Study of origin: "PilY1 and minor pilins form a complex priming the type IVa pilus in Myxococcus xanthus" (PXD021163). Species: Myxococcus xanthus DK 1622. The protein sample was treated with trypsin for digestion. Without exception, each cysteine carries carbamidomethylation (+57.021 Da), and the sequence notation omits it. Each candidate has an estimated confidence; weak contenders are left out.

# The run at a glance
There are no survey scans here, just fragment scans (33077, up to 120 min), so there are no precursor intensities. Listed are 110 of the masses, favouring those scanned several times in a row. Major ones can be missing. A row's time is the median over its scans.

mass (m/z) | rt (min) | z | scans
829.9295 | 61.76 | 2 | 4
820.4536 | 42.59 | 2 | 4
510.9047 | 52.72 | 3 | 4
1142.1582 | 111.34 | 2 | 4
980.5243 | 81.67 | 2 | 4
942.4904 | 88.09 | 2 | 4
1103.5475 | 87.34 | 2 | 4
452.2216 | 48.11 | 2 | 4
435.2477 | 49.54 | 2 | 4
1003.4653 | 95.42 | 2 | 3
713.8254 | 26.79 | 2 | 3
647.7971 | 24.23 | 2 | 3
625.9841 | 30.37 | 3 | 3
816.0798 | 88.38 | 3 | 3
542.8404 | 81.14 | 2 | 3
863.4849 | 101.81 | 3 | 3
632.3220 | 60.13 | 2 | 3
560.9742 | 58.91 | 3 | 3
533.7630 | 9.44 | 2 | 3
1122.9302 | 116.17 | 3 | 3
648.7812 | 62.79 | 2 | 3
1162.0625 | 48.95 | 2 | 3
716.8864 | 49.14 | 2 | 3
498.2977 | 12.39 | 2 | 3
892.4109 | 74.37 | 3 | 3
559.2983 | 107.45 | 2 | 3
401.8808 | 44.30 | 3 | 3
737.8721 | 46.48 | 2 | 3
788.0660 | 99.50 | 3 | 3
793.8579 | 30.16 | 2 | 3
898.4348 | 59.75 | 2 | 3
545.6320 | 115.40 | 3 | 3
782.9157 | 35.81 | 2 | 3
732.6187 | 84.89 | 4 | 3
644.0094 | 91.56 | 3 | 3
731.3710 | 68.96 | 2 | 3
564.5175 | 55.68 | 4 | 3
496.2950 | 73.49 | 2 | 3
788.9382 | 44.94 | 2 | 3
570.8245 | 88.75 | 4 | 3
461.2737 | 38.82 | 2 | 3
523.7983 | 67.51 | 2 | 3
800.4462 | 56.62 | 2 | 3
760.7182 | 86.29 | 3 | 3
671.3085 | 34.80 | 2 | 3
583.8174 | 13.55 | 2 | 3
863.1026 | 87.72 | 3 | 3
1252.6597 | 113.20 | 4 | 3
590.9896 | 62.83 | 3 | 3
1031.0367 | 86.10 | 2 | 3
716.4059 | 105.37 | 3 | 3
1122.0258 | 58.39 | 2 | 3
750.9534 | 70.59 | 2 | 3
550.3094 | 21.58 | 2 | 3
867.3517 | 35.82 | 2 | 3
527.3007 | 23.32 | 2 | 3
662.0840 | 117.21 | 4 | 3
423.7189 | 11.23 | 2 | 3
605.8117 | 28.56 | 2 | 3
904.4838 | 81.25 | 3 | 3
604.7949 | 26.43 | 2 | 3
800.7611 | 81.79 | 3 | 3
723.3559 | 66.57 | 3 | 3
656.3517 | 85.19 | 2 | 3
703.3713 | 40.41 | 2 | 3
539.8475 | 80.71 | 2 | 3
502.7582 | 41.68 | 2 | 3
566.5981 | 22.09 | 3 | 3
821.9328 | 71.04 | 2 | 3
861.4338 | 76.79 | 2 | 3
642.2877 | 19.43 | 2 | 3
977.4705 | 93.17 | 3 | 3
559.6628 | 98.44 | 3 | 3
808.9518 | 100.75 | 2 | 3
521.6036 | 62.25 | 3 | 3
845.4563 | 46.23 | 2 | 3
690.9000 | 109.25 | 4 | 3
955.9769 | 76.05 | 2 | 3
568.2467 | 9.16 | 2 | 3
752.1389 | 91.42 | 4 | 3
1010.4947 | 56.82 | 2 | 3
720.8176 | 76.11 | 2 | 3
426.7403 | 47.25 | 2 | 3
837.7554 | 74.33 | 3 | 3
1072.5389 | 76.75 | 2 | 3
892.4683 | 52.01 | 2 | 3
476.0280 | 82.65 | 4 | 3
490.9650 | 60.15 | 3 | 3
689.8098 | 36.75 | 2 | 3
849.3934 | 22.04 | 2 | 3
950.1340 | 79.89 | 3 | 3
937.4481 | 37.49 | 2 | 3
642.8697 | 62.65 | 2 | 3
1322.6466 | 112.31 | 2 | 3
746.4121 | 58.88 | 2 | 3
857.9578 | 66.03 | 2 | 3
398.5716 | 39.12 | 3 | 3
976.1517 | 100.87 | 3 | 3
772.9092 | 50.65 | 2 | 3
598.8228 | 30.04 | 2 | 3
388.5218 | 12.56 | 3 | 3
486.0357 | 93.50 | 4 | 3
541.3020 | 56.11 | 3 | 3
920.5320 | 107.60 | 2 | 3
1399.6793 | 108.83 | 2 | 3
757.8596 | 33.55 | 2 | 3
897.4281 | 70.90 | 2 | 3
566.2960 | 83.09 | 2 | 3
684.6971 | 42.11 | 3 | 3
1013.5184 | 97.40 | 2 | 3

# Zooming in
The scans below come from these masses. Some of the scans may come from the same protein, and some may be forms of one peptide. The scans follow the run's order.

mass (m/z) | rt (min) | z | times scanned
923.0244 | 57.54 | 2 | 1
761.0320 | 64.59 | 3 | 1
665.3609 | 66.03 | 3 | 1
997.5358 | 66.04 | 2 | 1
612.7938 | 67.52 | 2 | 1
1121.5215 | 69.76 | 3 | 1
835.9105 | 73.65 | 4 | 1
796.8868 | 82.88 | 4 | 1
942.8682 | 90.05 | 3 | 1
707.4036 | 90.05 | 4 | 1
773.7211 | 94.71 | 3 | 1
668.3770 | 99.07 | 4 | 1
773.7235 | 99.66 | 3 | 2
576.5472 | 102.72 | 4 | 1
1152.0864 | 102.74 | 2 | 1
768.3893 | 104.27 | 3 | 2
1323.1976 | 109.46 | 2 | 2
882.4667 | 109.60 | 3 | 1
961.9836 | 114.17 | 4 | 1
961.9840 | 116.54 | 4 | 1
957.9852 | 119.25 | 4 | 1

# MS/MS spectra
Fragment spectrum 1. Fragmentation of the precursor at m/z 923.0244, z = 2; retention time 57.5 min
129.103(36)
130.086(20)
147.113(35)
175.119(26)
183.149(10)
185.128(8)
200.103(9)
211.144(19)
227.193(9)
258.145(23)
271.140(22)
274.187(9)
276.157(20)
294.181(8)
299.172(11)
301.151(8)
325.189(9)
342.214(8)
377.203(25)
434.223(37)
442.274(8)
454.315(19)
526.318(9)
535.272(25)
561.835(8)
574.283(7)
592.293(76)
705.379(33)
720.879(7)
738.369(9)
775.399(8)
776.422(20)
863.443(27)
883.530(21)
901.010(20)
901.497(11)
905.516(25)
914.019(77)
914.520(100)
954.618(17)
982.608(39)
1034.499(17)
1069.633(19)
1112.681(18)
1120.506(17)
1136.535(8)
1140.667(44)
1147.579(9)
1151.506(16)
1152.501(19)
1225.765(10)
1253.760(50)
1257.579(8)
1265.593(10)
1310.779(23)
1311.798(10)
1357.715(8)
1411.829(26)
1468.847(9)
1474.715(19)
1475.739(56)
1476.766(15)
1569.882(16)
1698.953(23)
Annotation: 914.52: precursor-NH3++ | 914.02: precursor-H2O++ | 592.29: y6 | 1253.76: b13 | 1140.67: b12 | 982.61: b10 | 434.22: y4 | 129.10: y1-H2O | 147.11: y1 | 705.38: y7 | 863.44: y9 | 1411.83: b15 | 377.20: y3 | 535.27: y5 | 258.15: y2-H2O | 1310.78: b14 | 1698.95: b18 | 883.53: b9 | 776.42: y8 | 276.16: y2 | 130.09: y1-NH3 | 1069.63: b11 | 454.32: b4 | 1112.68: a12 | 1569.88: b17 | 1225.77: a13 | 1468.85: b16 | 526.32: b11-H2O++ | 561.84: b12-H2O++ | 442.27: b9++ | 185.13: AL internal | 574.28: y6-H2O
Assignment: RVVVTGTGLVSALGTGTEK
Confidence in the match: very high, 99%
Source protein: 3-oxoacyl-[acyl-carrier-protein] synthase 2 (fabF, Q1D343)

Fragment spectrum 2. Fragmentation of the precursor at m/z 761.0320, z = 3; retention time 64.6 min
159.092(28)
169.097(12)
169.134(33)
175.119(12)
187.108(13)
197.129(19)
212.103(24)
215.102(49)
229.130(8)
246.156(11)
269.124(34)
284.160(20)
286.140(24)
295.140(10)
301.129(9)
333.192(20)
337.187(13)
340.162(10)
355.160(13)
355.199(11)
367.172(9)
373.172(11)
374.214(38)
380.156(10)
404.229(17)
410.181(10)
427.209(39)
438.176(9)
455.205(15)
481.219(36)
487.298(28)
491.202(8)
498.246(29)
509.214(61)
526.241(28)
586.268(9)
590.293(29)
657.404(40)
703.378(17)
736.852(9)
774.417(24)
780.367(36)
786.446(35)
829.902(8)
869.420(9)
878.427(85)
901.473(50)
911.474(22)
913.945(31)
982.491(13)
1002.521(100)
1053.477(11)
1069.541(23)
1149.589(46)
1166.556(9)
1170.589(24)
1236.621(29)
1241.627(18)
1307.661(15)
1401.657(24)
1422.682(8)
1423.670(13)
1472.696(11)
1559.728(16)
Annotation: 878.43: y17++ | 509.21: b5-NH3 | 427.21: a4 | 780.37: y15++ | 269.12: b3 | 169.13: PV-CO internal | 913.95: y18++ | 498.25: a5 | 590.29: y5 | 526.24: b5 | 159.09: imm. W | 1401.66: y13 | 1170.59: y11 | 212.10: PN internal | 774.42: y7 | 1069.54: y10 | 911.47: y8 | 333.19: y2 | 284.16: PVS internal | 197.13: PV internal | 1241.63: y12 | 404.23: y3 | 703.38: y6 | 1559.73: y15 | 455.21: b4 | 187.11: VS internal | 169.10: AP internal | 355.20: APVS internal | 1472.70: y14 | 736.85: y14++ | 301.13: NW internal | 438.18: b4-NH3 | 869.42: y17-H2O++ | 367.17: SAHA internal | 586.27: PVSACA internal | 829.90: y16++
Assignment: GPNWAPVSACATSAHAIGEAWK
Confidence in the match: very high, 99%
Source protein: 3-oxoacyl-[acyl-carrier-protein] synthase 2 (fabF, Q1D343)

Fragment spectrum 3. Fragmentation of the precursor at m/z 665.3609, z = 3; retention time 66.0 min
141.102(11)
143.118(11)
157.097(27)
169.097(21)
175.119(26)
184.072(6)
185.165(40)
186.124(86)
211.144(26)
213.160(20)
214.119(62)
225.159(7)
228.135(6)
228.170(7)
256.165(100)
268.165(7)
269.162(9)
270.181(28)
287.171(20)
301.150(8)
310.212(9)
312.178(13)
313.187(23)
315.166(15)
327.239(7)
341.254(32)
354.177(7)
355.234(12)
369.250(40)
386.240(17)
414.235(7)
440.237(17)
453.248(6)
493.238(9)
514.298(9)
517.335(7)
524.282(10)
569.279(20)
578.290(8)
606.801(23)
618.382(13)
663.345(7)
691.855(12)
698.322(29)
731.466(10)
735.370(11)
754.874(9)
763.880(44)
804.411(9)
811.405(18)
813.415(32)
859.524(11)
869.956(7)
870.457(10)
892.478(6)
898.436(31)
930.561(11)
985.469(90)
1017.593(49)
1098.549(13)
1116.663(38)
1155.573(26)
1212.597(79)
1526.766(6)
Annotation: 256.17: b3 | 985.47: y8 | 1212.60: y11 | 763.88: y15++ | 369.25: b4 | 185.17: VI-CO internal | 341.25: a4 | 813.42: y16++ | 898.44: y7 | 698.32: y5 | 270.18: GVI internal | 157.10: b2 | 175.12: y1 | 1155.57: y10 | 606.80: y11++ | 569.28: y4 | 213.16: VI internal | 811.41: y6 | 440.24: y3 | 315.17: GSGI internal | 1098.55: y9 | 312.18: y2 | 691.86: y13++ | 735.37: y14++ | 870.46: y17++ M+1 | 754.87: y15-H2O++ | 493.24: y8++ | 804.41: y16-H2O++ | 301.15: VGSG internal | 578.29: y10++ | 663.35: y12++ | 869.96: y17++ | 228.17: a3 | 228.14: GIG internal | 1526.77: y15
Assignment: VGVIVGSGIGGISSLEEQHR
Confidence in the match: very high, 99%
Source protein: 3-oxoacyl-[acyl-carrier-protein] synthase 2 (fabF, Q1D343)

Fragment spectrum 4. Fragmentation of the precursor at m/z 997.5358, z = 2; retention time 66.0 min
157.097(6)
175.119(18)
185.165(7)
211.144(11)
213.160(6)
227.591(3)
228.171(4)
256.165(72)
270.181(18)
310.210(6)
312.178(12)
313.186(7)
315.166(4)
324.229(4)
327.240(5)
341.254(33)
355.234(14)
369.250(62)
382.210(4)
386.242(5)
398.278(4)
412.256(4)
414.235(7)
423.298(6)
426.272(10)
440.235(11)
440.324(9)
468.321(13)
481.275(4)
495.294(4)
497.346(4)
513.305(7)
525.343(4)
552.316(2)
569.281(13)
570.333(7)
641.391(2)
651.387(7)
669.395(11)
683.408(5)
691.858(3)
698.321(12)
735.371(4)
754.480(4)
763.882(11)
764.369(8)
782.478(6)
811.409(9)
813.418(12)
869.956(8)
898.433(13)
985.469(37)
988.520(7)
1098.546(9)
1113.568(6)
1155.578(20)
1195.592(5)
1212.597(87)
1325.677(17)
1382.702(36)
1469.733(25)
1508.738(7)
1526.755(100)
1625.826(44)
Same neutral mass as scan 3, in a different charge state and at about the same time. Shared peaks include scan 3's y10, y11, y13++, y14++, y15, y15++, y16++ and y17++.
Annotation: 1526.76: y15 | 1212.60: y11 | 256.17: b3 | 369.25: b4 | 1625.83: y16 | 985.47: y8 | 1382.70: y13 | 341.25: a4 | 1469.73: y14 | 1155.58: y10 | 175.12: y1 | 270.18: GVI internal | 1325.68: y12 | 898.43: y7 | 569.28: y4 | 468.32: b5 | 312.18: y2 | 813.42: y16++ | 698.32: y5 | 763.88: y15++ | 440.24: y3 | 669.40: b8 | 811.41: y6 | 440.32: a5 | 1098.55: y9 | 869.96: y17++ | 185.17: VI-CO internal | 651.39: b8-H2O | 1508.74: y15-H2O | 213.16: VI internal | 157.10: b2 | 782.48: b9 | 228.17: a3 | 497.35: a6 | 525.34: b6 | 735.37: y14++ | 754.48: a9 | 315.17: GSGI internal | 691.86: y13++
Assignment: VGVIVGSGIGGISSLEEQHR
Confidence in the match: very high, 99%
Source protein: 3-oxoacyl-[acyl-carrier-protein] synthase 2 (fabF, Q1D343)

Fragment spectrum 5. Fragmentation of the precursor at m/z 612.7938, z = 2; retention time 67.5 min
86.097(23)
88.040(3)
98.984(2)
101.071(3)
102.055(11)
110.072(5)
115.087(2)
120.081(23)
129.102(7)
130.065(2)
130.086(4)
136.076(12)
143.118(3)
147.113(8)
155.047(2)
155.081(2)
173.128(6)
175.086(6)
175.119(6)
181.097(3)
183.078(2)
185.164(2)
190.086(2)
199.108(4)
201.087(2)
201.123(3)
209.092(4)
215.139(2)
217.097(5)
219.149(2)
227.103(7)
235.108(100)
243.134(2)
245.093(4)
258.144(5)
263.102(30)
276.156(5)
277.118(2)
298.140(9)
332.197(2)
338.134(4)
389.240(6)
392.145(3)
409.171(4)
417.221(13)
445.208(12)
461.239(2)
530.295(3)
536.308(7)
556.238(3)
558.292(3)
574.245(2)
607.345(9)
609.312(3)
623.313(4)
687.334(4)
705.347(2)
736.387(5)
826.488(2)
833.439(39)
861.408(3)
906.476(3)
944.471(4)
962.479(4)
Annotation: 235.11: a2 | 833.44: y7 | 263.10: b2 | 86.10: imm. L/I | 120.08: imm. F | 417.22: y7++ | 445.21: PEAF internal | 102.06: imm. E | 298.14: PEA internal | 607.35: y5 | 147.11: y1 | 129.10: y1-H2O | 227.10: EP internal | 536.31: y4 | 389.24: y3 | 258.14: y2-H2O | 736.39: y6 | 276.16: y2 | 199.11: EP-CO internal | 944.47: y8-H2O | 130.09: y1-NH3 | 245.09: b2-H2O | 962.48: y8 | 209.09: EP-H2O internal | 687.33: PEAFIE internal | 558.29: PEAFI internal | 88.04: a1 | 392.15: b3 | 183.08: EA-H2O internal | 201.09: EA internal | 461.24: EAFI internal | 215.14: IE-CO internal | 243.13: IE internal | 277.12: FE internal | 332.20: AFI internal
Assignment: DFEPEAFIEK
Confidence in the match: very high, 99%
Source protein: 3-oxoacyl-[acyl-carrier-protein] synthase 2 (fabF, Q1D343)

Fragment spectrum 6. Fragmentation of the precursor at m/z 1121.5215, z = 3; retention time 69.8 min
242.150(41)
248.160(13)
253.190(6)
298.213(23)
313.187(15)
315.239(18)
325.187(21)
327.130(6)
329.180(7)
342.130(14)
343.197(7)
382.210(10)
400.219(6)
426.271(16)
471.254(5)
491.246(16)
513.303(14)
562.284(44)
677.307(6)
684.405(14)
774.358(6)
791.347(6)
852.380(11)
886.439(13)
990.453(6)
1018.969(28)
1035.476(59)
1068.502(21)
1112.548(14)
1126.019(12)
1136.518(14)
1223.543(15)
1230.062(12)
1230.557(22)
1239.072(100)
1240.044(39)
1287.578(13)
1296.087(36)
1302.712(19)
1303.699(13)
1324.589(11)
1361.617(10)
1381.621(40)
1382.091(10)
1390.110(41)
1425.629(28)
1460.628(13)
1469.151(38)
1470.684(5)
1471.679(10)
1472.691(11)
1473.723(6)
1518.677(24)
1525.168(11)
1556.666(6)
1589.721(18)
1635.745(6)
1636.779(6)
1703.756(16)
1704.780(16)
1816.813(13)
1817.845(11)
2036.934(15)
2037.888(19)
Annotation: 1239.07: y23++ | 1035.48: y9 | 562.28: y5 | 242.15: LQ internal | 1390.11: y26++ | 1381.62: y13 | 1469.15: y28++ | 1296.09: y24++ | 1018.97: y19++ | 1425.63: y27++ | 1518.68: y14 | 298.21: b3 | 1230.56: y23-NH3++ | 1068.50: y20++ | 1589.72: y15 | 1703.76: y16 | 426.27: b4 | 491.25: y4 | 313.19: ALQ internal | 2036.93: y19 | 1223.54: y11 | 342.13: PED internal | 513.30: b5 | 1112.55: b11 | 1136.52: y10 | 248.16: y2 | 1816.81: y17 | 1460.63: y28-NH3++ | 1287.58: y24-NH3++ | 886.44: b9 | 1126.02: y21++ | 1230.06: y23-H2O++ | 852.38: y16++ | 1324.59: y12 | 1361.62: y25++ | 329.18: LQS internal | 677.31: y6 | 990.45: y18++ | 400.22: ALQS internal | 791.35: y7
Assignment: LALQSAGMNPEDVGYINAHGTSTPFNDANETK
Confidence in the match: very high, 99%
Source protein: 3-oxoacyl-[acyl-carrier-protein] synthase 2 (fabF, Q1D343)

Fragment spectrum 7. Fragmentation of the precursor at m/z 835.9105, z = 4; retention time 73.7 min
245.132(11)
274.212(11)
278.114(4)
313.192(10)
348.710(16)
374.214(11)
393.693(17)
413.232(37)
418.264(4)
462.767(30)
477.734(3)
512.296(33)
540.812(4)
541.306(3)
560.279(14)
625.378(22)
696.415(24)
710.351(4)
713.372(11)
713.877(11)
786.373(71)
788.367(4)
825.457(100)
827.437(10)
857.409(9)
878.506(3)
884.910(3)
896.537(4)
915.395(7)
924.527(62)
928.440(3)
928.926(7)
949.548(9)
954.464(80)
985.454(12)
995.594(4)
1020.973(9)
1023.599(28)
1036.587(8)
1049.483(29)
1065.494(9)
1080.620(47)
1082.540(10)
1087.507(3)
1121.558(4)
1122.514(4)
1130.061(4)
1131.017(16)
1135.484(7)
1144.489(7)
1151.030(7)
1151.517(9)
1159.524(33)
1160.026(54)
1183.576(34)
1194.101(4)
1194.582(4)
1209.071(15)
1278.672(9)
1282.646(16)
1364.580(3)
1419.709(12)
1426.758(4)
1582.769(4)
Annotation: 825.46: b8 | 954.46: y10 | 786.37: y8 | 924.53: b9 | 1160.03: y23++ M+1 | 1080.62: b11 | 413.23: b8++ | 1183.58: y12 | 512.30: b5 | 1159.52: y23++ | 462.77: b9++ | 1049.48: y21++ | 1023.60: b10 | 696.42: b7 | 625.38: b6 | 393.69: y8++ | 1282.65: y13 | 348.71: b7++ | 1131.02: y22++ | 1209.07: y24++ | 560.28: y6 | 1419.71: y14 | 985.45: y19++ | 374.21: y4 | 313.19: b6++ | 857.41: y9 | 1065.49: y11-NH3 | 1020.97: y20++ | 1582.77: y15 | 540.81: b11++ | 278.11: GYG internal | 1130.06: b22++ | 1121.56: b22-NH3++ | 995.59: a10 | 710.35: y14++ | 1194.10: b23++ | 1122.51: y22-NH3++ | 896.54: a9 | 928.44: y18++ | 884.91: y17++ | 477.73: y10++
Assignment: RGANILAEVVGYGANSDAYHVTQPAPEGEGAAR
Confidence in the match: very high, 99%
Source protein: 3-oxoacyl-[acyl-carrier-protein] synthase 2 (fabF, Q1D343)

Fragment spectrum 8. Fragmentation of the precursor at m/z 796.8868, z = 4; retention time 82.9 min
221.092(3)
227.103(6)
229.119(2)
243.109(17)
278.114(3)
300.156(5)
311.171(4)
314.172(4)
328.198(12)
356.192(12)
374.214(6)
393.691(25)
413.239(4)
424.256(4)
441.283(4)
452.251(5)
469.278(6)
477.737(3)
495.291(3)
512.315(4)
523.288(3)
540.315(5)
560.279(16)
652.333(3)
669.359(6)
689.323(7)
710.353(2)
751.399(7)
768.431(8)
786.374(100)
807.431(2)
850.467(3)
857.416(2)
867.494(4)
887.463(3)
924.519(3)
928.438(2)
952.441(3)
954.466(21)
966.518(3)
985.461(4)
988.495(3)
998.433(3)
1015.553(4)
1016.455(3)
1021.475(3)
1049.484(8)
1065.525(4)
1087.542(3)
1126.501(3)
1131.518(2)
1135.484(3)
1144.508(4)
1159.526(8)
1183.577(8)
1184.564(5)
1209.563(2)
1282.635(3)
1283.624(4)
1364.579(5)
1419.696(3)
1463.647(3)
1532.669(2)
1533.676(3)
Relative to scan 7, this peptide measures about 156.09 Da lighter. Recurring here: scan 7's y12, y13, y14, y14++, y18++, y19++, y21++ and y23++. Shifted by that mass: scan 7's b5 to 356.19 (b4 here), b6 to 469.28 (b5 here), b7 to 540.32 (b6 here), b8 to 669.36 (b7 here), b9 to 768.43 (b8 here).
Annotation: 786.37: y8 | 393.69: y8++ | 954.47: y10 | 243.11: b3 | 560.28: y6 | 356.19: b4 | 328.20: a4 | 768.43: b8 | 1049.48: y21++ | 1159.53: y23++ | 1183.58: y12 | 689.32: y7 | 751.40: b8-NH3 | 374.21: y4 | 469.28: b5 | 227.10: PE internal | 669.36: b7 | 452.25: b5-NH3 | 300.16: AEV internal | 540.32: b6 | 441.28: a5 | 314.17: LAE internal | 985.46: y19++ | 413.24: LAEV internal | 867.49: b9 | 1282.64: y13 | 523.29: b6-NH3 | 652.33: b7-NH3 | 850.47: b9-NH3 | 924.52: b10 | 477.74: y10++ | 1419.70: y14 | 221.09: GY internal | 278.11: GYG internal | 710.35: y14++ | 928.44: y18++ | 857.42: y9 | 229.12: EV internal
Assignment: GANILAEVVGYGANSDAYHVTQPAPEGEGAAR
Confidence in the match: very high, 99%
Source protein: 3-oxoacyl-[acyl-carrier-protein] synthase 2 (fabF, Q1D343)

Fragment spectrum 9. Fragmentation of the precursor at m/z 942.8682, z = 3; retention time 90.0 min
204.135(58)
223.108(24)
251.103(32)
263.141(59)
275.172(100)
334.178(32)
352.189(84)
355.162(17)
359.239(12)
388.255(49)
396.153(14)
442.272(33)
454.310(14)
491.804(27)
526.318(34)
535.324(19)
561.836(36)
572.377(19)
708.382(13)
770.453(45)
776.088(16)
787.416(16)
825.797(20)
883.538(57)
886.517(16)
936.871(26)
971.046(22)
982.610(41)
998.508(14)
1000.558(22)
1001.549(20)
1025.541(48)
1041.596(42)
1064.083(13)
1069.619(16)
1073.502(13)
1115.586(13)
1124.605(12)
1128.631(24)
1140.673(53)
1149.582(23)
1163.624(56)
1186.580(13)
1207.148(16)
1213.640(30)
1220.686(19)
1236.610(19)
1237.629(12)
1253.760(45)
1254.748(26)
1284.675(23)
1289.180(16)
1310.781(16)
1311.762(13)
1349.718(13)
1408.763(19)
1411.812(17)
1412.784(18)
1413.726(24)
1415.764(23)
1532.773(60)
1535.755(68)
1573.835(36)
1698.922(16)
Against scan 1, this peptide measures about 981.55 Da heavier. The peaks in common include scan 1's b4, b9, b9++, b10, b12, b13, b14 and b18. Shifted by that mass: scan 1's y4 to 1415.76 (y13 here), y6 to 1573.84 (y15 here).
Annotation: 275.17: y3 | 204.14: y2 | 883.54: b9 | 1163.62: b23++ | 1140.67: b12 | 388.26: y4 | 770.45: b8 | 1253.76: b13 | 982.61: b10 | 561.84: b12-H2O++ | 1573.84: y15 | 526.32: b11-H2O++ | 442.27: b9++ | 491.80: b10++ | 936.87: precursor-H2O+++ | 1415.76: y13 | 971.05: b20++ | 1000.56: y9 | 535.32: b11++ | 572.38: y6 | 1698.92: b18 | 1310.78: b14 | 886.52: y8 | 787.42: y15++ | 454.31: b4 | 1064.08: b21++ | 708.38: y13++
Assignment: RVVVTGTGLVSALGTGTEKNWQALIAGK
Confidence in the match: very high, 99%
Source protein: 3-oxoacyl-[acyl-carrier-protein] synthase 2 (fabF, Q1D343)

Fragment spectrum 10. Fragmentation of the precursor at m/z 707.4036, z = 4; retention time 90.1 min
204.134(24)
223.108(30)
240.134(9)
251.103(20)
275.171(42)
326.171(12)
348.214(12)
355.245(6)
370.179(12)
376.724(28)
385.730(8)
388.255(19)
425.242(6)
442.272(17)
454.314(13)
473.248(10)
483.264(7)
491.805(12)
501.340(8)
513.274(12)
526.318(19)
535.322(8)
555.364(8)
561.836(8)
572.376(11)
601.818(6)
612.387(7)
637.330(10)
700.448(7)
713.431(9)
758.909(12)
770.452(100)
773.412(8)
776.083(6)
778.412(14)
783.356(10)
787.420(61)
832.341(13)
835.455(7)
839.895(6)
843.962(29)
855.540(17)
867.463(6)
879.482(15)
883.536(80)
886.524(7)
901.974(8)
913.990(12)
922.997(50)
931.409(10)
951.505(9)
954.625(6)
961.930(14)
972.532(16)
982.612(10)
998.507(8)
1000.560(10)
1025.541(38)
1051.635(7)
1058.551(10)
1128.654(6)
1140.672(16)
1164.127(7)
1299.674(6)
Same neutral mass as scan 9, in a different charge state and at about the same time. Recurring here: scan 9's b11++, b12, y2, y3, y4, y6, y9 and y15++.
Annotation: 770.45: b8 | 883.54: b9 | 787.42: y15++ | 923.00: y18++ | 275.17: y3 | 843.96: y16++ | 376.72: b8-H2O++ | 204.13: y2 | 388.26: y4 | 526.32: b11-H2O++ | 855.54: a9 | 442.27: b9++ | 972.53: y19++ | 1140.67: b12 | 879.48: y17++ | 778.41: y15-H2O++ | 454.31: b4 | 758.91: y14++ | 913.99: y18-H2O++ | 348.21: b7-H2O++ | 491.81: b10++ | 572.38: y6 | 1000.56: y9 | 982.61: b10 | 713.43: b7 | 385.73: b8++ | 535.32: b11++ | 501.34: y5 | 561.84: b12-H2O++ | 555.36: b5 | 835.46: y16-NH3++ | 612.39: b6 | 1051.64: b11-H2O | 776.08: b23+++ | 1128.65: y10 | 355.25: b3
Assignment: RVVVTGTGLVSALGTGTEKNWQALIAGK
Confidence in the match: very high, 99%
Source protein: 3-oxoacyl-[acyl-carrier-protein] synthase 2 (fabF, Q1D343)

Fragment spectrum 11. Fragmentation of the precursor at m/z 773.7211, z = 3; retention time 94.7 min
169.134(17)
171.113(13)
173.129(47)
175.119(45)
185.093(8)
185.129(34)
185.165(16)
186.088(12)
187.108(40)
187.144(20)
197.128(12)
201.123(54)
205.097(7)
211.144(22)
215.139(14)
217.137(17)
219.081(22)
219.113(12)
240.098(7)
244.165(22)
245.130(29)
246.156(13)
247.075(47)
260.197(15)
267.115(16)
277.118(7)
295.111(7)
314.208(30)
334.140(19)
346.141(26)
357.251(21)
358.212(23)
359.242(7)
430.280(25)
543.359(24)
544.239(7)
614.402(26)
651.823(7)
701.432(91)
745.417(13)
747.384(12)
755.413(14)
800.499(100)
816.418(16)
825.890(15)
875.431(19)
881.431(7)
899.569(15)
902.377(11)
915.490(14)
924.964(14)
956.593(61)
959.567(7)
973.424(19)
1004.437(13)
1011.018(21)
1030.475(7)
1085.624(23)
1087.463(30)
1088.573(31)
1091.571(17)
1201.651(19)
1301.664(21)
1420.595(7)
Annotation: 800.50: y8 | 701.43: y7 | 956.59: y10 | 175.12: y1 | 1087.46: b12 | 614.40: y6 | 430.28: y4 | 543.36: y5 | 1085.62: y11 | 219.08: b2 | 334.14: GFE internal | 973.42: b10 | 899.57: y9 | 246.16: y2 | 186.09: AGG internal | 902.38: b9 | 359.24: y3 | 1420.60: b15 | 544.24: b12++
Assignment: SMTGHM[Oxidation]LGAAGGFEGVVSALALAR
Confidence in the match: very high, 98%
Source protein: 3-oxoacyl-[acyl-carrier-protein] synthase 2 (fabF, Q1D343)
Apparently also in the isolation window: DMVLGELDVSMPLK, charge 2, m/z 773.90; its peaks: 247.08: b2 | 260.20: y2 | 346.14: b3 | 357.25: y3 | 1088.57: y10 | 1201.65: y11

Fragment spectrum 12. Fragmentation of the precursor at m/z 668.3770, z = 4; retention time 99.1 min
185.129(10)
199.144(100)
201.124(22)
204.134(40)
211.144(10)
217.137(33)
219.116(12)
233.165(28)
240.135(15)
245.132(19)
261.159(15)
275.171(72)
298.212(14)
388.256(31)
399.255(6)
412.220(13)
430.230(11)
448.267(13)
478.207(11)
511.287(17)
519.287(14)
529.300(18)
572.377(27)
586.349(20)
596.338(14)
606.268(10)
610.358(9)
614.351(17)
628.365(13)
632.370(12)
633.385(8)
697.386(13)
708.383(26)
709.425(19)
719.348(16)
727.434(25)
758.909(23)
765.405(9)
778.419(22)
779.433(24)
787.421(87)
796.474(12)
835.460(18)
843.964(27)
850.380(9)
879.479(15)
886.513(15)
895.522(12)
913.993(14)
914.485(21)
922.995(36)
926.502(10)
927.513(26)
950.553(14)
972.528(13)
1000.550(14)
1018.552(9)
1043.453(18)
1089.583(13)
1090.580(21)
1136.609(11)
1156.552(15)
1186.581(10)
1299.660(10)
Relative to scan 9, this peptide measures about 156.10 Da lighter. Shared peaks include that scan's y2, y3, y4, y6, y8, y9, y13++ and y15++. Moved by the same mass: scan 9's b4 to 298.21 (b3 here), b8 to 614.35 (b7 here), b9 to 727.43 (b8 here).
Annotation: 199.14: b2 | 787.42: y15++ | 275.17: y3 | 204.13: y2 | 923.00: y18++ | 388.26: y4 | 843.96: y16++ | 572.38: y6 | 708.38: y13++ | 727.43: b8 | 758.91: y14++ | 778.42: y15-H2O++ | 201.12: VT internal | 914.49: y18-NH3++ | 709.43: b8-H2O | 614.35: b7 | 886.51: y8 | 879.48: y17++ | 1000.55: y9 | 298.21: b3 | 913.99: y18-H2O++ | 596.34: b7-H2O | 972.53: y19++ | 895.52: b10-H2O | 1136.61: y23++ | 185.13: AL internal
Assignment: VVVTGTGLVSALGTGTEKNWQALIAGK
Confidence in the match: very high, 99%
Source protein: 3-oxoacyl-[acyl-carrier-protein] synthase 2 (fabF, Q1D343)
Apparently also in the isolation window: HLGWYEAADLMIQGMDR, charge 3, m/z 669.32; its peaks: 478.21: y4 | 606.27: y5 | 719.35: y6 | 1043.45: b9

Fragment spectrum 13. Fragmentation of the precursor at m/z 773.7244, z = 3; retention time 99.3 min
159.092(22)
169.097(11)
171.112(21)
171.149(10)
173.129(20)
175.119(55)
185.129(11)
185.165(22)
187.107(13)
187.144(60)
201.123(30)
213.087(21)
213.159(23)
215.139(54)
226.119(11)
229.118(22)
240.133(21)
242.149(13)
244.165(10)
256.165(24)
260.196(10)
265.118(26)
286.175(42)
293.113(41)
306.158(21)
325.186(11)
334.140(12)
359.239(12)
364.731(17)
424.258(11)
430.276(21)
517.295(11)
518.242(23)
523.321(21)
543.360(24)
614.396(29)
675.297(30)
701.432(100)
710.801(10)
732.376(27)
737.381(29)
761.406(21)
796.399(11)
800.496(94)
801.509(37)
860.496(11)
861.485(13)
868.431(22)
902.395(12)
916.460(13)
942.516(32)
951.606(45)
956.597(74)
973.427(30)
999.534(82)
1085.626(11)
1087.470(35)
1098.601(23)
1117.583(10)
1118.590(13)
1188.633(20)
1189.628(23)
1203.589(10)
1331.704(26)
The same precursor as scan 11, but 5 min later. Recurring here: that scan's y3, y4, y5, y6, y7, y8, y10 and y11.
Annotation: 701.43: y7 | 800.50: y8 | 956.60: y10 | 175.12: y1 | 286.18: VVS internal | 1087.47: b12 | 973.43: b10 | 614.40: y6 | 543.36: y5 | 256.17: GVV internal | 430.28: y4 | 242.15: LGA internal | 359.24: y3 | 902.40: b9 | 334.14: GFE internal | 1085.63: y11 | 710.80: b15++
Assignment: SMTGHM[Oxidation]LGAAGGFEGVVSALALAR
Confidence in the match: moderate, 80%
Close rivals: SM[Oxidation]TGHMLGAAGGFEGVVSALALAR (very low, 20%)
These differ only in where the modification sits.
Source protein: 3-oxoacyl-[acyl-carrier-protein] synthase 2 (fabF, Q1D343)

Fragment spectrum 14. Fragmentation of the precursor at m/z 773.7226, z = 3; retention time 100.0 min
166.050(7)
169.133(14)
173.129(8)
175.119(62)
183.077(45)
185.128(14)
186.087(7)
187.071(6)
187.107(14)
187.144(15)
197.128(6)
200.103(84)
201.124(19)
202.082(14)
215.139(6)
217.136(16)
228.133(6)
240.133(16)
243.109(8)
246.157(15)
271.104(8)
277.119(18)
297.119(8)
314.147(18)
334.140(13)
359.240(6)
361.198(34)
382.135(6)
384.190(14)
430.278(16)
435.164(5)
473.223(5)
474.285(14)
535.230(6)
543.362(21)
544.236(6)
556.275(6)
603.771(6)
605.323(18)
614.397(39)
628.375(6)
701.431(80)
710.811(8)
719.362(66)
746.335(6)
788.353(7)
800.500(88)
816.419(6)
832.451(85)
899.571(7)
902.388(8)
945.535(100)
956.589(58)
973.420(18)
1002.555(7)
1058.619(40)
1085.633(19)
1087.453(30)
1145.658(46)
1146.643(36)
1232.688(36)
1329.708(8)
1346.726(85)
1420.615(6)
Same precursor as scan 11, but 5 min later. Shared peaks include that scan's y4, y5, y6, y7, y8, y9, y10 and y11.
Annotation: 800.50: y8 | 200.10: GAA internal | 701.43: y7 | 175.12: y1 | 956.59: y10 | 614.40: y6 | 543.36: y5 | 1085.63: y11 | 277.12: FE internal | 973.42: b10 | 430.28: y4 | 246.16: y2 | 185.13: AL internal | 187.11: VS internal | 334.14: GFE internal | 902.39: b9 | 1329.71: y14-NH3 | 710.81: b15++ | 186.09: AGG internal | 899.57: y9 | 359.24: y3 | 544.24: b12++ | 187.07: EG internal | 535.23: b12-H2O++
Assignment: SMTGHM[Oxidation]LGAAGGFEGVVSALALAR
Confidence in the match: moderate, 80%
Close rivals: SM[Oxidation]TGHMLGAAGGFEGVVSALALAR (very low, 20%)
These differ only in where the modification sits.
Source protein: 3-oxoacyl-[acyl-carrier-protein] synthase 2 (fabF, Q1D343)

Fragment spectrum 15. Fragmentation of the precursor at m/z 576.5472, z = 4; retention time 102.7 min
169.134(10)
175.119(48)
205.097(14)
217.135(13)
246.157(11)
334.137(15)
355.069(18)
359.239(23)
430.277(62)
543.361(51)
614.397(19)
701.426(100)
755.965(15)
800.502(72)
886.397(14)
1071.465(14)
Relative to scan 11, this peptide measures about 15.98 Da lighter. Recurring here: that scan's y1, y2, y3, y4, y5, y6, y7 and y8. Shifted by that mass: scan 11's b9 to 886.40, b12 to 1071.47.
Annotation: 701.43: y7 | 800.50: y8 | 430.28: y4 | 543.36: y5 | 175.12: y1 | 359.24: y3 | 614.40: y6 | 886.40: b9 | 205.10: GF internal | 1071.47: b12 | 246.16: y2
Assignment: SMTGHMLGAAGGFEGVVSALALAR
Confidence in the match: high, 90%
Source protein: 3-oxoacyl-[acyl-carrier-protein] synthase 2 (fabF, Q1D343)

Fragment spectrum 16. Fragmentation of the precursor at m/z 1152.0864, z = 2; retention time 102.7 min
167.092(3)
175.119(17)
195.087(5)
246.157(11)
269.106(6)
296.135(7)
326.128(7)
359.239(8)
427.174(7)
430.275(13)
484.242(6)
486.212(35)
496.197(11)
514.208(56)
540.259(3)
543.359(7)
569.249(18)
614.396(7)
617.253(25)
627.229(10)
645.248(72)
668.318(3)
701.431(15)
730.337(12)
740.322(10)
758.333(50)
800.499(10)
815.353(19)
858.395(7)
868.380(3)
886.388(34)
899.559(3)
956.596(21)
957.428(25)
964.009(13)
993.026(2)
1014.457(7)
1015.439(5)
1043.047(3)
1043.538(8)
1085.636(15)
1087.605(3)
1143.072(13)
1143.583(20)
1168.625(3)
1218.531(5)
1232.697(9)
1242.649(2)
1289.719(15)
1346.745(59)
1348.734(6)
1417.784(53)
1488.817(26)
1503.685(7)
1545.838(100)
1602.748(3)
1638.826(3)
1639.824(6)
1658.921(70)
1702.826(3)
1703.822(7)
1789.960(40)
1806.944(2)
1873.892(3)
The same neutral mass as scan 15, at another charge and at about the same time. Shared peaks include that scan's y1, y2, y3, y4, y5, y6, y7 and y8.
Annotation: 1545.84: y17 | 645.25: b6 | 1658.92: y18 | 1346.75: y14 | 514.21: b5 | 1417.78: y15 | 758.33: b7 | 1789.96: y19 | 486.21: a5 | 886.39: b9 | 1488.82: y16 | 957.43: b10 | 617.25: a6 | 956.60: y10 | 1143.58: precursor-NH3++ | 815.35: b8 | 175.12: y1 | 1289.72: y13 | 1085.64: y11 | 701.43: y7 | 430.28: y4 | 964.01: y20++ | 1143.07: precursor-H2O++ | 730.34: a7 | 246.16: y2 | 496.20: b5-H2O | 800.50: y8 | 740.32: b7-H2O | 1232.70: y12 | 359.24: y3 | 427.17: MTGH internal | 326.13: GHM internal | 1014.46: b11 | 1503.69: b16 | 614.40: y6 | 858.40: a9 | 296.14: TGH internal | 543.36: y5 | 269.11: HM internal | 195.09: GH internal | 1218.53: b13 | 868.38: b9-H2O | 1873.89: b20 | 167.09: GH-CO internal | 1602.75: b17 | 899.56: y9 | 1043.05: y22++
Assignment: SMTGHMLGAAGGFEGVVSALALAR
Confidence in the match: very high, 99%
Source protein: 3-oxoacyl-[acyl-carrier-protein] synthase 2 (fabF, Q1D343)

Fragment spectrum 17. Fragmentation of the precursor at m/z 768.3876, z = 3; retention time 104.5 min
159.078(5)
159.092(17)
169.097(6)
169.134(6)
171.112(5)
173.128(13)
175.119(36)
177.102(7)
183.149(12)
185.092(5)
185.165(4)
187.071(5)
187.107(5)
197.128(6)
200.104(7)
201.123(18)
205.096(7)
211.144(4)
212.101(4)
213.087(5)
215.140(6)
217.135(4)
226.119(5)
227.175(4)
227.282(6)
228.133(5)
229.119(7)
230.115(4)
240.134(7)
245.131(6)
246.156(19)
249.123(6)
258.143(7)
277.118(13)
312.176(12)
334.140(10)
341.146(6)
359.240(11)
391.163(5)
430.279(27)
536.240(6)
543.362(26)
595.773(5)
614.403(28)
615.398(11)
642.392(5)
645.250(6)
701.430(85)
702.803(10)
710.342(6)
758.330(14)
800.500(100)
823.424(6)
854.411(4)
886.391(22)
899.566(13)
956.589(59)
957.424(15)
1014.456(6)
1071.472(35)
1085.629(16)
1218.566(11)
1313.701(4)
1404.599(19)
Same neutral mass as scan 16, at another charge, but 2 min later. Recurring here: that scan's y4, y5, y6, y7, y8, y9, y10 and y11.
Annotation: 800.50: y8 | 701.43: y7 | 956.59: y10 | 175.12: y1 | 1071.47: b12 | 614.40: y6 | 430.28: y4 | 543.36: y5 | 886.39: b9 | 1404.60: b15 | 246.16: y2 | 1085.63: y11 | 957.42: b10 | 758.33: b7 | 277.12: FE internal | 899.57: y9 | 359.24: y3 | 702.80: b15++ | 334.14: GFE internal | 177.10: GF-CO internal | 205.10: GF internal | 258.14: VSA internal | 240.13: VSA-H2O internal | 200.10: GAA internal | 1014.46: b11 | 169.10: VS-H2O internal | 249.12: FE-CO internal | 645.25: b6 | 536.24: b12++ | 245.13: ML internal | 187.11: VS internal | 187.07: EG internal | 391.16: GGFE internal | 171.11: LG internal | 159.08: TG internal | 217.14: ML-CO internal
Assignment: SMTGHMLGAAGGFEGVVSALALAR
Confidence in the match: high, 90%
Source protein: 3-oxoacyl-[acyl-carrier-protein] synthase 2 (fabF, Q1D343)

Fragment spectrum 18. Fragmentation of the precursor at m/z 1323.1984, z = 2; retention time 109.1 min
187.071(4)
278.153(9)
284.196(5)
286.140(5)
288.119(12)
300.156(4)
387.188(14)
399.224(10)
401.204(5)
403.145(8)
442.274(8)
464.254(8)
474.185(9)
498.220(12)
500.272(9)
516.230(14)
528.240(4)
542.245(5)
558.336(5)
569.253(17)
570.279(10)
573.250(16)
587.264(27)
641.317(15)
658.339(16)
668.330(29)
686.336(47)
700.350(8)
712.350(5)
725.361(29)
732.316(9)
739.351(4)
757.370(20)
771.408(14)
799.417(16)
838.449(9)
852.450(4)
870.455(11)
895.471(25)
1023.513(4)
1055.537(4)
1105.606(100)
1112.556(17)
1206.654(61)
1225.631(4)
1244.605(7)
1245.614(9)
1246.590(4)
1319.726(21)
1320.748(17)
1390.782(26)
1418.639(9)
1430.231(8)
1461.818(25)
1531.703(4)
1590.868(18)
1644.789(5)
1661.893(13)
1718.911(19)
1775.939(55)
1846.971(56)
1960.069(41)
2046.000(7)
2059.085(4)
Annotation: 1105.61: y11 | 1206.65: y12 | 1846.97: y20 | 1775.94: y19 | 686.34: b7 | 1960.07: y21 | 668.33: b7-H2O | 725.36: y7 | 587.26: b6 | 1390.78: y14 | 895.47: y9 | 1461.82: y15 | 1319.73: y13 | 1718.91: y18 | 1590.87: y16 | 569.25: b6-H2O | 658.34: a7 | 799.42: b8 | 516.23: b5 | 387.19: TDAV internal | 1661.89: y17 | 498.22: b5-H2O | 288.12: GET internal | 870.46: b9 | 399.22: DAVI internal | 838.45: y8 | 278.15: y2 | 464.25: y4 | 403.15: GETD internal | 284.20: AVI internal | 286.14: DAV internal | 401.20: b4 | 300.16: b3 | 1055.54: b12 | 852.45: b9-H2O | 187.07: GE internal
Assignment: LGETDAVIAGGAEAAITPLGLGGFSVMK
Confidence in the match: very high, 99%
Source protein: 3-oxoacyl-[acyl-carrier-protein] synthase 2 (fabF, Q1D343)

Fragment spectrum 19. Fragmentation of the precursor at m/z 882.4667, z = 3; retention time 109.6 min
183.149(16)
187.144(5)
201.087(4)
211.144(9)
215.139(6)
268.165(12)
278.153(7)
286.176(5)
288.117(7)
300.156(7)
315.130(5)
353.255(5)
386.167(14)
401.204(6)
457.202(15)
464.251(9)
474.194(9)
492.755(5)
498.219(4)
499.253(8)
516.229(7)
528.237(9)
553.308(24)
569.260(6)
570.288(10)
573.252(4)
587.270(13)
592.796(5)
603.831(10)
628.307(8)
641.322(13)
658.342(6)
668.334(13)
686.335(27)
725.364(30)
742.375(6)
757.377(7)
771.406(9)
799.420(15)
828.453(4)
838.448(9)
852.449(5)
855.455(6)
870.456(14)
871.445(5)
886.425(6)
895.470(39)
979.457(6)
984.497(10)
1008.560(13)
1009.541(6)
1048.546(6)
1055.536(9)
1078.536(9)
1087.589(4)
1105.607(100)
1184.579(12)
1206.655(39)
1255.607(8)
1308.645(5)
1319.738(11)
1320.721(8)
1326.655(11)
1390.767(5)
Same neutral mass as scan 18, at another charge and at about the same time. The peaks in common include that scan's y4, y7, y8, y9, y11, y12, y13 and y14.
Annotation: 1105.61: y11 | 1206.66: y12 | 895.47: y9 | 725.36: y7 | 686.34: b7 | 553.31: y11++ | 183.15: PL-CO internal | 799.42: b8 | 870.46: b9 | 587.27: b6 | 1008.56: y10 | 268.17: PLG internal | 1184.58: b13 | 1319.74: y13 | 1326.66: b15 | 603.83: y12++ | 984.50: b11 | 211.14: PL internal | 464.25: y4 | 838.45: y8 | 1055.54: b12 | 1255.61: b14 | 516.23: b5 | 278.15: y2 | 288.12: GET internal | 300.16: b3 | 215.14: IT internal | 569.26: b6-H2O | 658.34: a7 | 401.20: b4 | 852.45: b9-H2O | 315.13: GGAE internal | 1308.65: b15-H2O | 1390.77: y14 | 187.14: IT-CO internal | 286.18: AIT internal | 1087.59: y11-H2O | 498.22: b5-H2O | 201.09: AE internal
Assignment: LGETDAVIAGGAEAAITPLGLGGFSVMK
Confidence in the match: very high, 99%
Source protein: 3-oxoacyl-[acyl-carrier-protein] synthase 2 (fabF, Q1D343)

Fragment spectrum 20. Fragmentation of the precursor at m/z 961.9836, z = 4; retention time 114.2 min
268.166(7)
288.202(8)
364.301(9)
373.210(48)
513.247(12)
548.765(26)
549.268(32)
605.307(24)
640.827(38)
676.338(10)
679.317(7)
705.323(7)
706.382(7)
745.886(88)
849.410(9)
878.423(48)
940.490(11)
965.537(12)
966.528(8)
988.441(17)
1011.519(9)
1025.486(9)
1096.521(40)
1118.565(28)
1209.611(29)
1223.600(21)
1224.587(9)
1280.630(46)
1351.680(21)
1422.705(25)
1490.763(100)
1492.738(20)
Annotation: 1490.76: y14 | 745.89: y14++ | 878.42: b7 | 373.21: y3 | 1280.63: b11 | 1096.52: b9 | 640.83: b11++ | 549.27: b9++ M+1 | 1209.61: b10 | 548.77: b9++ | 1422.71: b13 | 605.31: b10++ | 1223.60: y11 | 1351.68: b12 | 1492.74: b29-H2O++ | 513.25: b8++ | 940.49: y8 | 676.34: b12++ | 849.41: b15++ | 1025.49: b8 | 1011.52: y9 | 706.38: y6 | 679.32: b5 | 268.17: GIP internal
Assignment: RMDLYAQFALAAAQM[Oxidation]AVTESGIPIGPDAPHGYIPEK
Confidence in the match: high, 90%
Source protein: 3-oxoacyl-[acyl-carrier-protein] synthase 2 (fabF, Q1D343)

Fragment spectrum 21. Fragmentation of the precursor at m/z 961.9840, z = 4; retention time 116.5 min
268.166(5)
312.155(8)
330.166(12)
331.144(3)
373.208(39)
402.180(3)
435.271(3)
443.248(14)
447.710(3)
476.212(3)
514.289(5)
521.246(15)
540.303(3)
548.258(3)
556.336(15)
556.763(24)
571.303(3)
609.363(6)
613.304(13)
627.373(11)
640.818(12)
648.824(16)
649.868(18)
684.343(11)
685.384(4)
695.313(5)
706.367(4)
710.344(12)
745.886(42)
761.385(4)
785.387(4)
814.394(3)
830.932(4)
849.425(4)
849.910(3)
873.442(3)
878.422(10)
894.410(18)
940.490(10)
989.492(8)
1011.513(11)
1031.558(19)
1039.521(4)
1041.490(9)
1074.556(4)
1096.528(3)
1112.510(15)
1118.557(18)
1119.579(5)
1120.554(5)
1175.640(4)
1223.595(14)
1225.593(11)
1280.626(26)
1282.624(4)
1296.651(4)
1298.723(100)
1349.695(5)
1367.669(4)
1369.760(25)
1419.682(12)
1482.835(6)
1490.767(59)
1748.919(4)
The same precursor as scan 20, but 2 min later. A modification may sit on another residue here, which would move the fragments between the two sites. The peaks in common include that scan's b15++, y3, y6, y8, y9, y11, y14 and y14++.
Annotation: 1490.77: y14 | 745.89: y14++ | 373.21: y3 | 1280.63: y12 | 556.76: b9++ | 894.41: b7 | 648.82: b11++ | 1112.51: b9 | 521.25: b8++ | 1223.60: y11 | 613.30: b10++ | 640.82: y12++ | 330.17: VTE internal | 1225.59: b10 | 1011.51: y9 | 684.34: b12++ | 940.49: y8 | 1041.49: b8 | 989.49: y19++ | 312.16: VTE-H2O internal | 695.31: b5 | 268.17: GIP internal | 1120.55: b32+++ | 1074.56: y21++ | 1296.65: b11 | 1367.67: b12 | 830.93: y16++ | 849.43: b15++ | 706.37: y6 | 402.18: AAQM internal | 331.14: AQM internal | 447.71: b7++ | 548.26: b9-NH3++
Assignment: RM[Oxidation]DLYAQFALAAAQMAVTESGIPIGPDAPHGYIPEK
Confidence in the match: very high, 99%
Source protein: 3-oxoacyl-[acyl-carrier-protein] synthase 2 (fabF, Q1D343)

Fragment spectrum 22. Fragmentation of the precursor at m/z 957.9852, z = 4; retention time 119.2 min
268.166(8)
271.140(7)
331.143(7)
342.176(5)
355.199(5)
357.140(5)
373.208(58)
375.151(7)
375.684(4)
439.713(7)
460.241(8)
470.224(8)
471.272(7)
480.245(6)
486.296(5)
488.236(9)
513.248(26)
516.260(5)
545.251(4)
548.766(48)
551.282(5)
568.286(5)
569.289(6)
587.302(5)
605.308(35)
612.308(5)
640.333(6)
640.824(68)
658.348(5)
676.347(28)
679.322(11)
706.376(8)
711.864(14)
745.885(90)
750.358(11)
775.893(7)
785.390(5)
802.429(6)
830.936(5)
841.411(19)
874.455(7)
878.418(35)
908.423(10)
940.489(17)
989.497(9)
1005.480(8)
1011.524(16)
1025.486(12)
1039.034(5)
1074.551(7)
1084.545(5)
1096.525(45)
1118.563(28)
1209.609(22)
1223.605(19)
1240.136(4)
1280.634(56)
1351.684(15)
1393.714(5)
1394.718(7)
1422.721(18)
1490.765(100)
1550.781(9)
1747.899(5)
Compared with scan 20, this peptide measures about 15.99 Da lighter. Recurring here: scan 20's b13, y3, y6, y8, y9, y11, y14 and y14++. Shifted by that mass, divided by the ion's charge: that scan's b15++ to 841.41.
Annotation: 1490.77: y14 | 745.89: y14++ | 640.82: b11++ | 373.21: y3 | 548.77: b9++ | 1096.53: b9 | 605.31: b10++ | 878.42: b7 | 676.35: b12++ | 513.25: b8++ | 1209.61: b10 | 841.41: b15++ | 1223.61: y11 | 1422.72: b13 | 940.49: y8 | 1011.52: y9 | 1351.68: b12 | 711.86: b13++ | 1025.49: b8 | 750.36: b6 | 679.32: b5 | 989.50: y19++ | 1550.78: b14 | 268.17: GIP internal | 706.38: y6 | 331.14: AQM internal | 271.14: AAQ internal | 1394.72: a13 | 439.71: b7++ | 375.15: TESG internal | 775.89: b14++ | 874.46: y17++ | 1074.55: y21++ | 480.25: PIGPD internal | 802.43: y15++ | 486.30: y4 | 830.94: y16++ | 1393.71: y13 | 1747.90: y17 | 551.28: PIGPDA internal | 516.26: b4 | 342.18: AAAQ internal | 612.31: y11++ | 355.20: y3-H2O | 1039.03: y20++ | 568.29: PHGYI internal | 375.68: b6++
Assignment: RMDLYAQFALAAAQMAVTESGIPIGPDAPHGYIPEK
Confidence in the match: very high, 99%
Source protein: 3-oxoacyl-[acyl-carrier-protein] synthase 2 (fabF, Q1D343)

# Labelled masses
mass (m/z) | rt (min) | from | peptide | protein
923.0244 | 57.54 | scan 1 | RVVVTGTGLVSALGTGTEK | fabF
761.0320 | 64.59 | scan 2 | GPNWAPVSACATSAHAIGEAWK | fabF
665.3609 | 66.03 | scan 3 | VGVIVGSGIGGISSLEEQHR | fabF
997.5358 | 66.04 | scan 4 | VGVIVGSGIGGISSLEEQHR | fabF
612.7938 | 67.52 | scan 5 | DFEPEAFIEK | fabF
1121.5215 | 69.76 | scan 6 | LALQSAGMNPEDVGYINAHGTSTPFNDANETK | fabF
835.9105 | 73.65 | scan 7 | RGANILAEVVGYGANSDAYHVTQPAPEGEGAAR | fabF
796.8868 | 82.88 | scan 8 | GANILAEVVGYGANSDAYHVTQPAPEGEGAAR | fabF
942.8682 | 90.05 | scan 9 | RVVVTGTGLVSALGTGTEKNWQALIAGK | fabF
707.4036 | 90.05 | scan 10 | RVVVTGTGLVSALGTGTEKNWQALIAGK | fabF
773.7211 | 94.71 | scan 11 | SMTGHM[Oxidation]LGAAGGFEGVVSALALAR | fabF
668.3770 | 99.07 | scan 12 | VVVTGTGLVSALGTGTEKNWQALIAGK | fabF
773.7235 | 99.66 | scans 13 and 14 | SMTGHM[Oxidation]LGAAGGFEGVVSALALAR (site uncertain) | fabF
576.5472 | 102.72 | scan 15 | SMTGHMLGAAGGFEGVVSALALAR | fabF
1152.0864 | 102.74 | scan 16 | SMTGHMLGAAGGFEGVVSALALAR | fabF
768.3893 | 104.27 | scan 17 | SMTGHMLGAAGGFEGVVSALALAR | fabF
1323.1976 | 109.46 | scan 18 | LGETDAVIAGGAEAAITPLGLGGFSVMK | fabF
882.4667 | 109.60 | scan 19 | LGETDAVIAGGAEAAITPLGLGGFSVMK | fabF
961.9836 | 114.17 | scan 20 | RMDLYAQFALAAAQM[Oxidation]AVTESGIPIGPDAPHGYIPEK | fabF
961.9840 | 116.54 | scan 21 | RM[Oxidation]DLYAQFALAAAQMAVTESGIPIGPDAPHGYIPEK | fabF
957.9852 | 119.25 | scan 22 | RMDLYAQFALAAAQMAVTESGIPIGPDAPHGYIPEK | fabF

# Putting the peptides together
- Scans 1, 2, 3, 4, 5, 6, 7, 8, 9, 10, 11, 12, 13, 14, 15, 16, 17, 18, 19, 20, 21 and 22: 12 peptides of 3-oxoacyl-[acyl-carrier-protein] synthase 2 (fabF, Q1D343). These scans cover residues 5-32, 56-65, 70-125, 160-181, 185-212, 255-287, 291-322 and 342-365 of its 417 residues.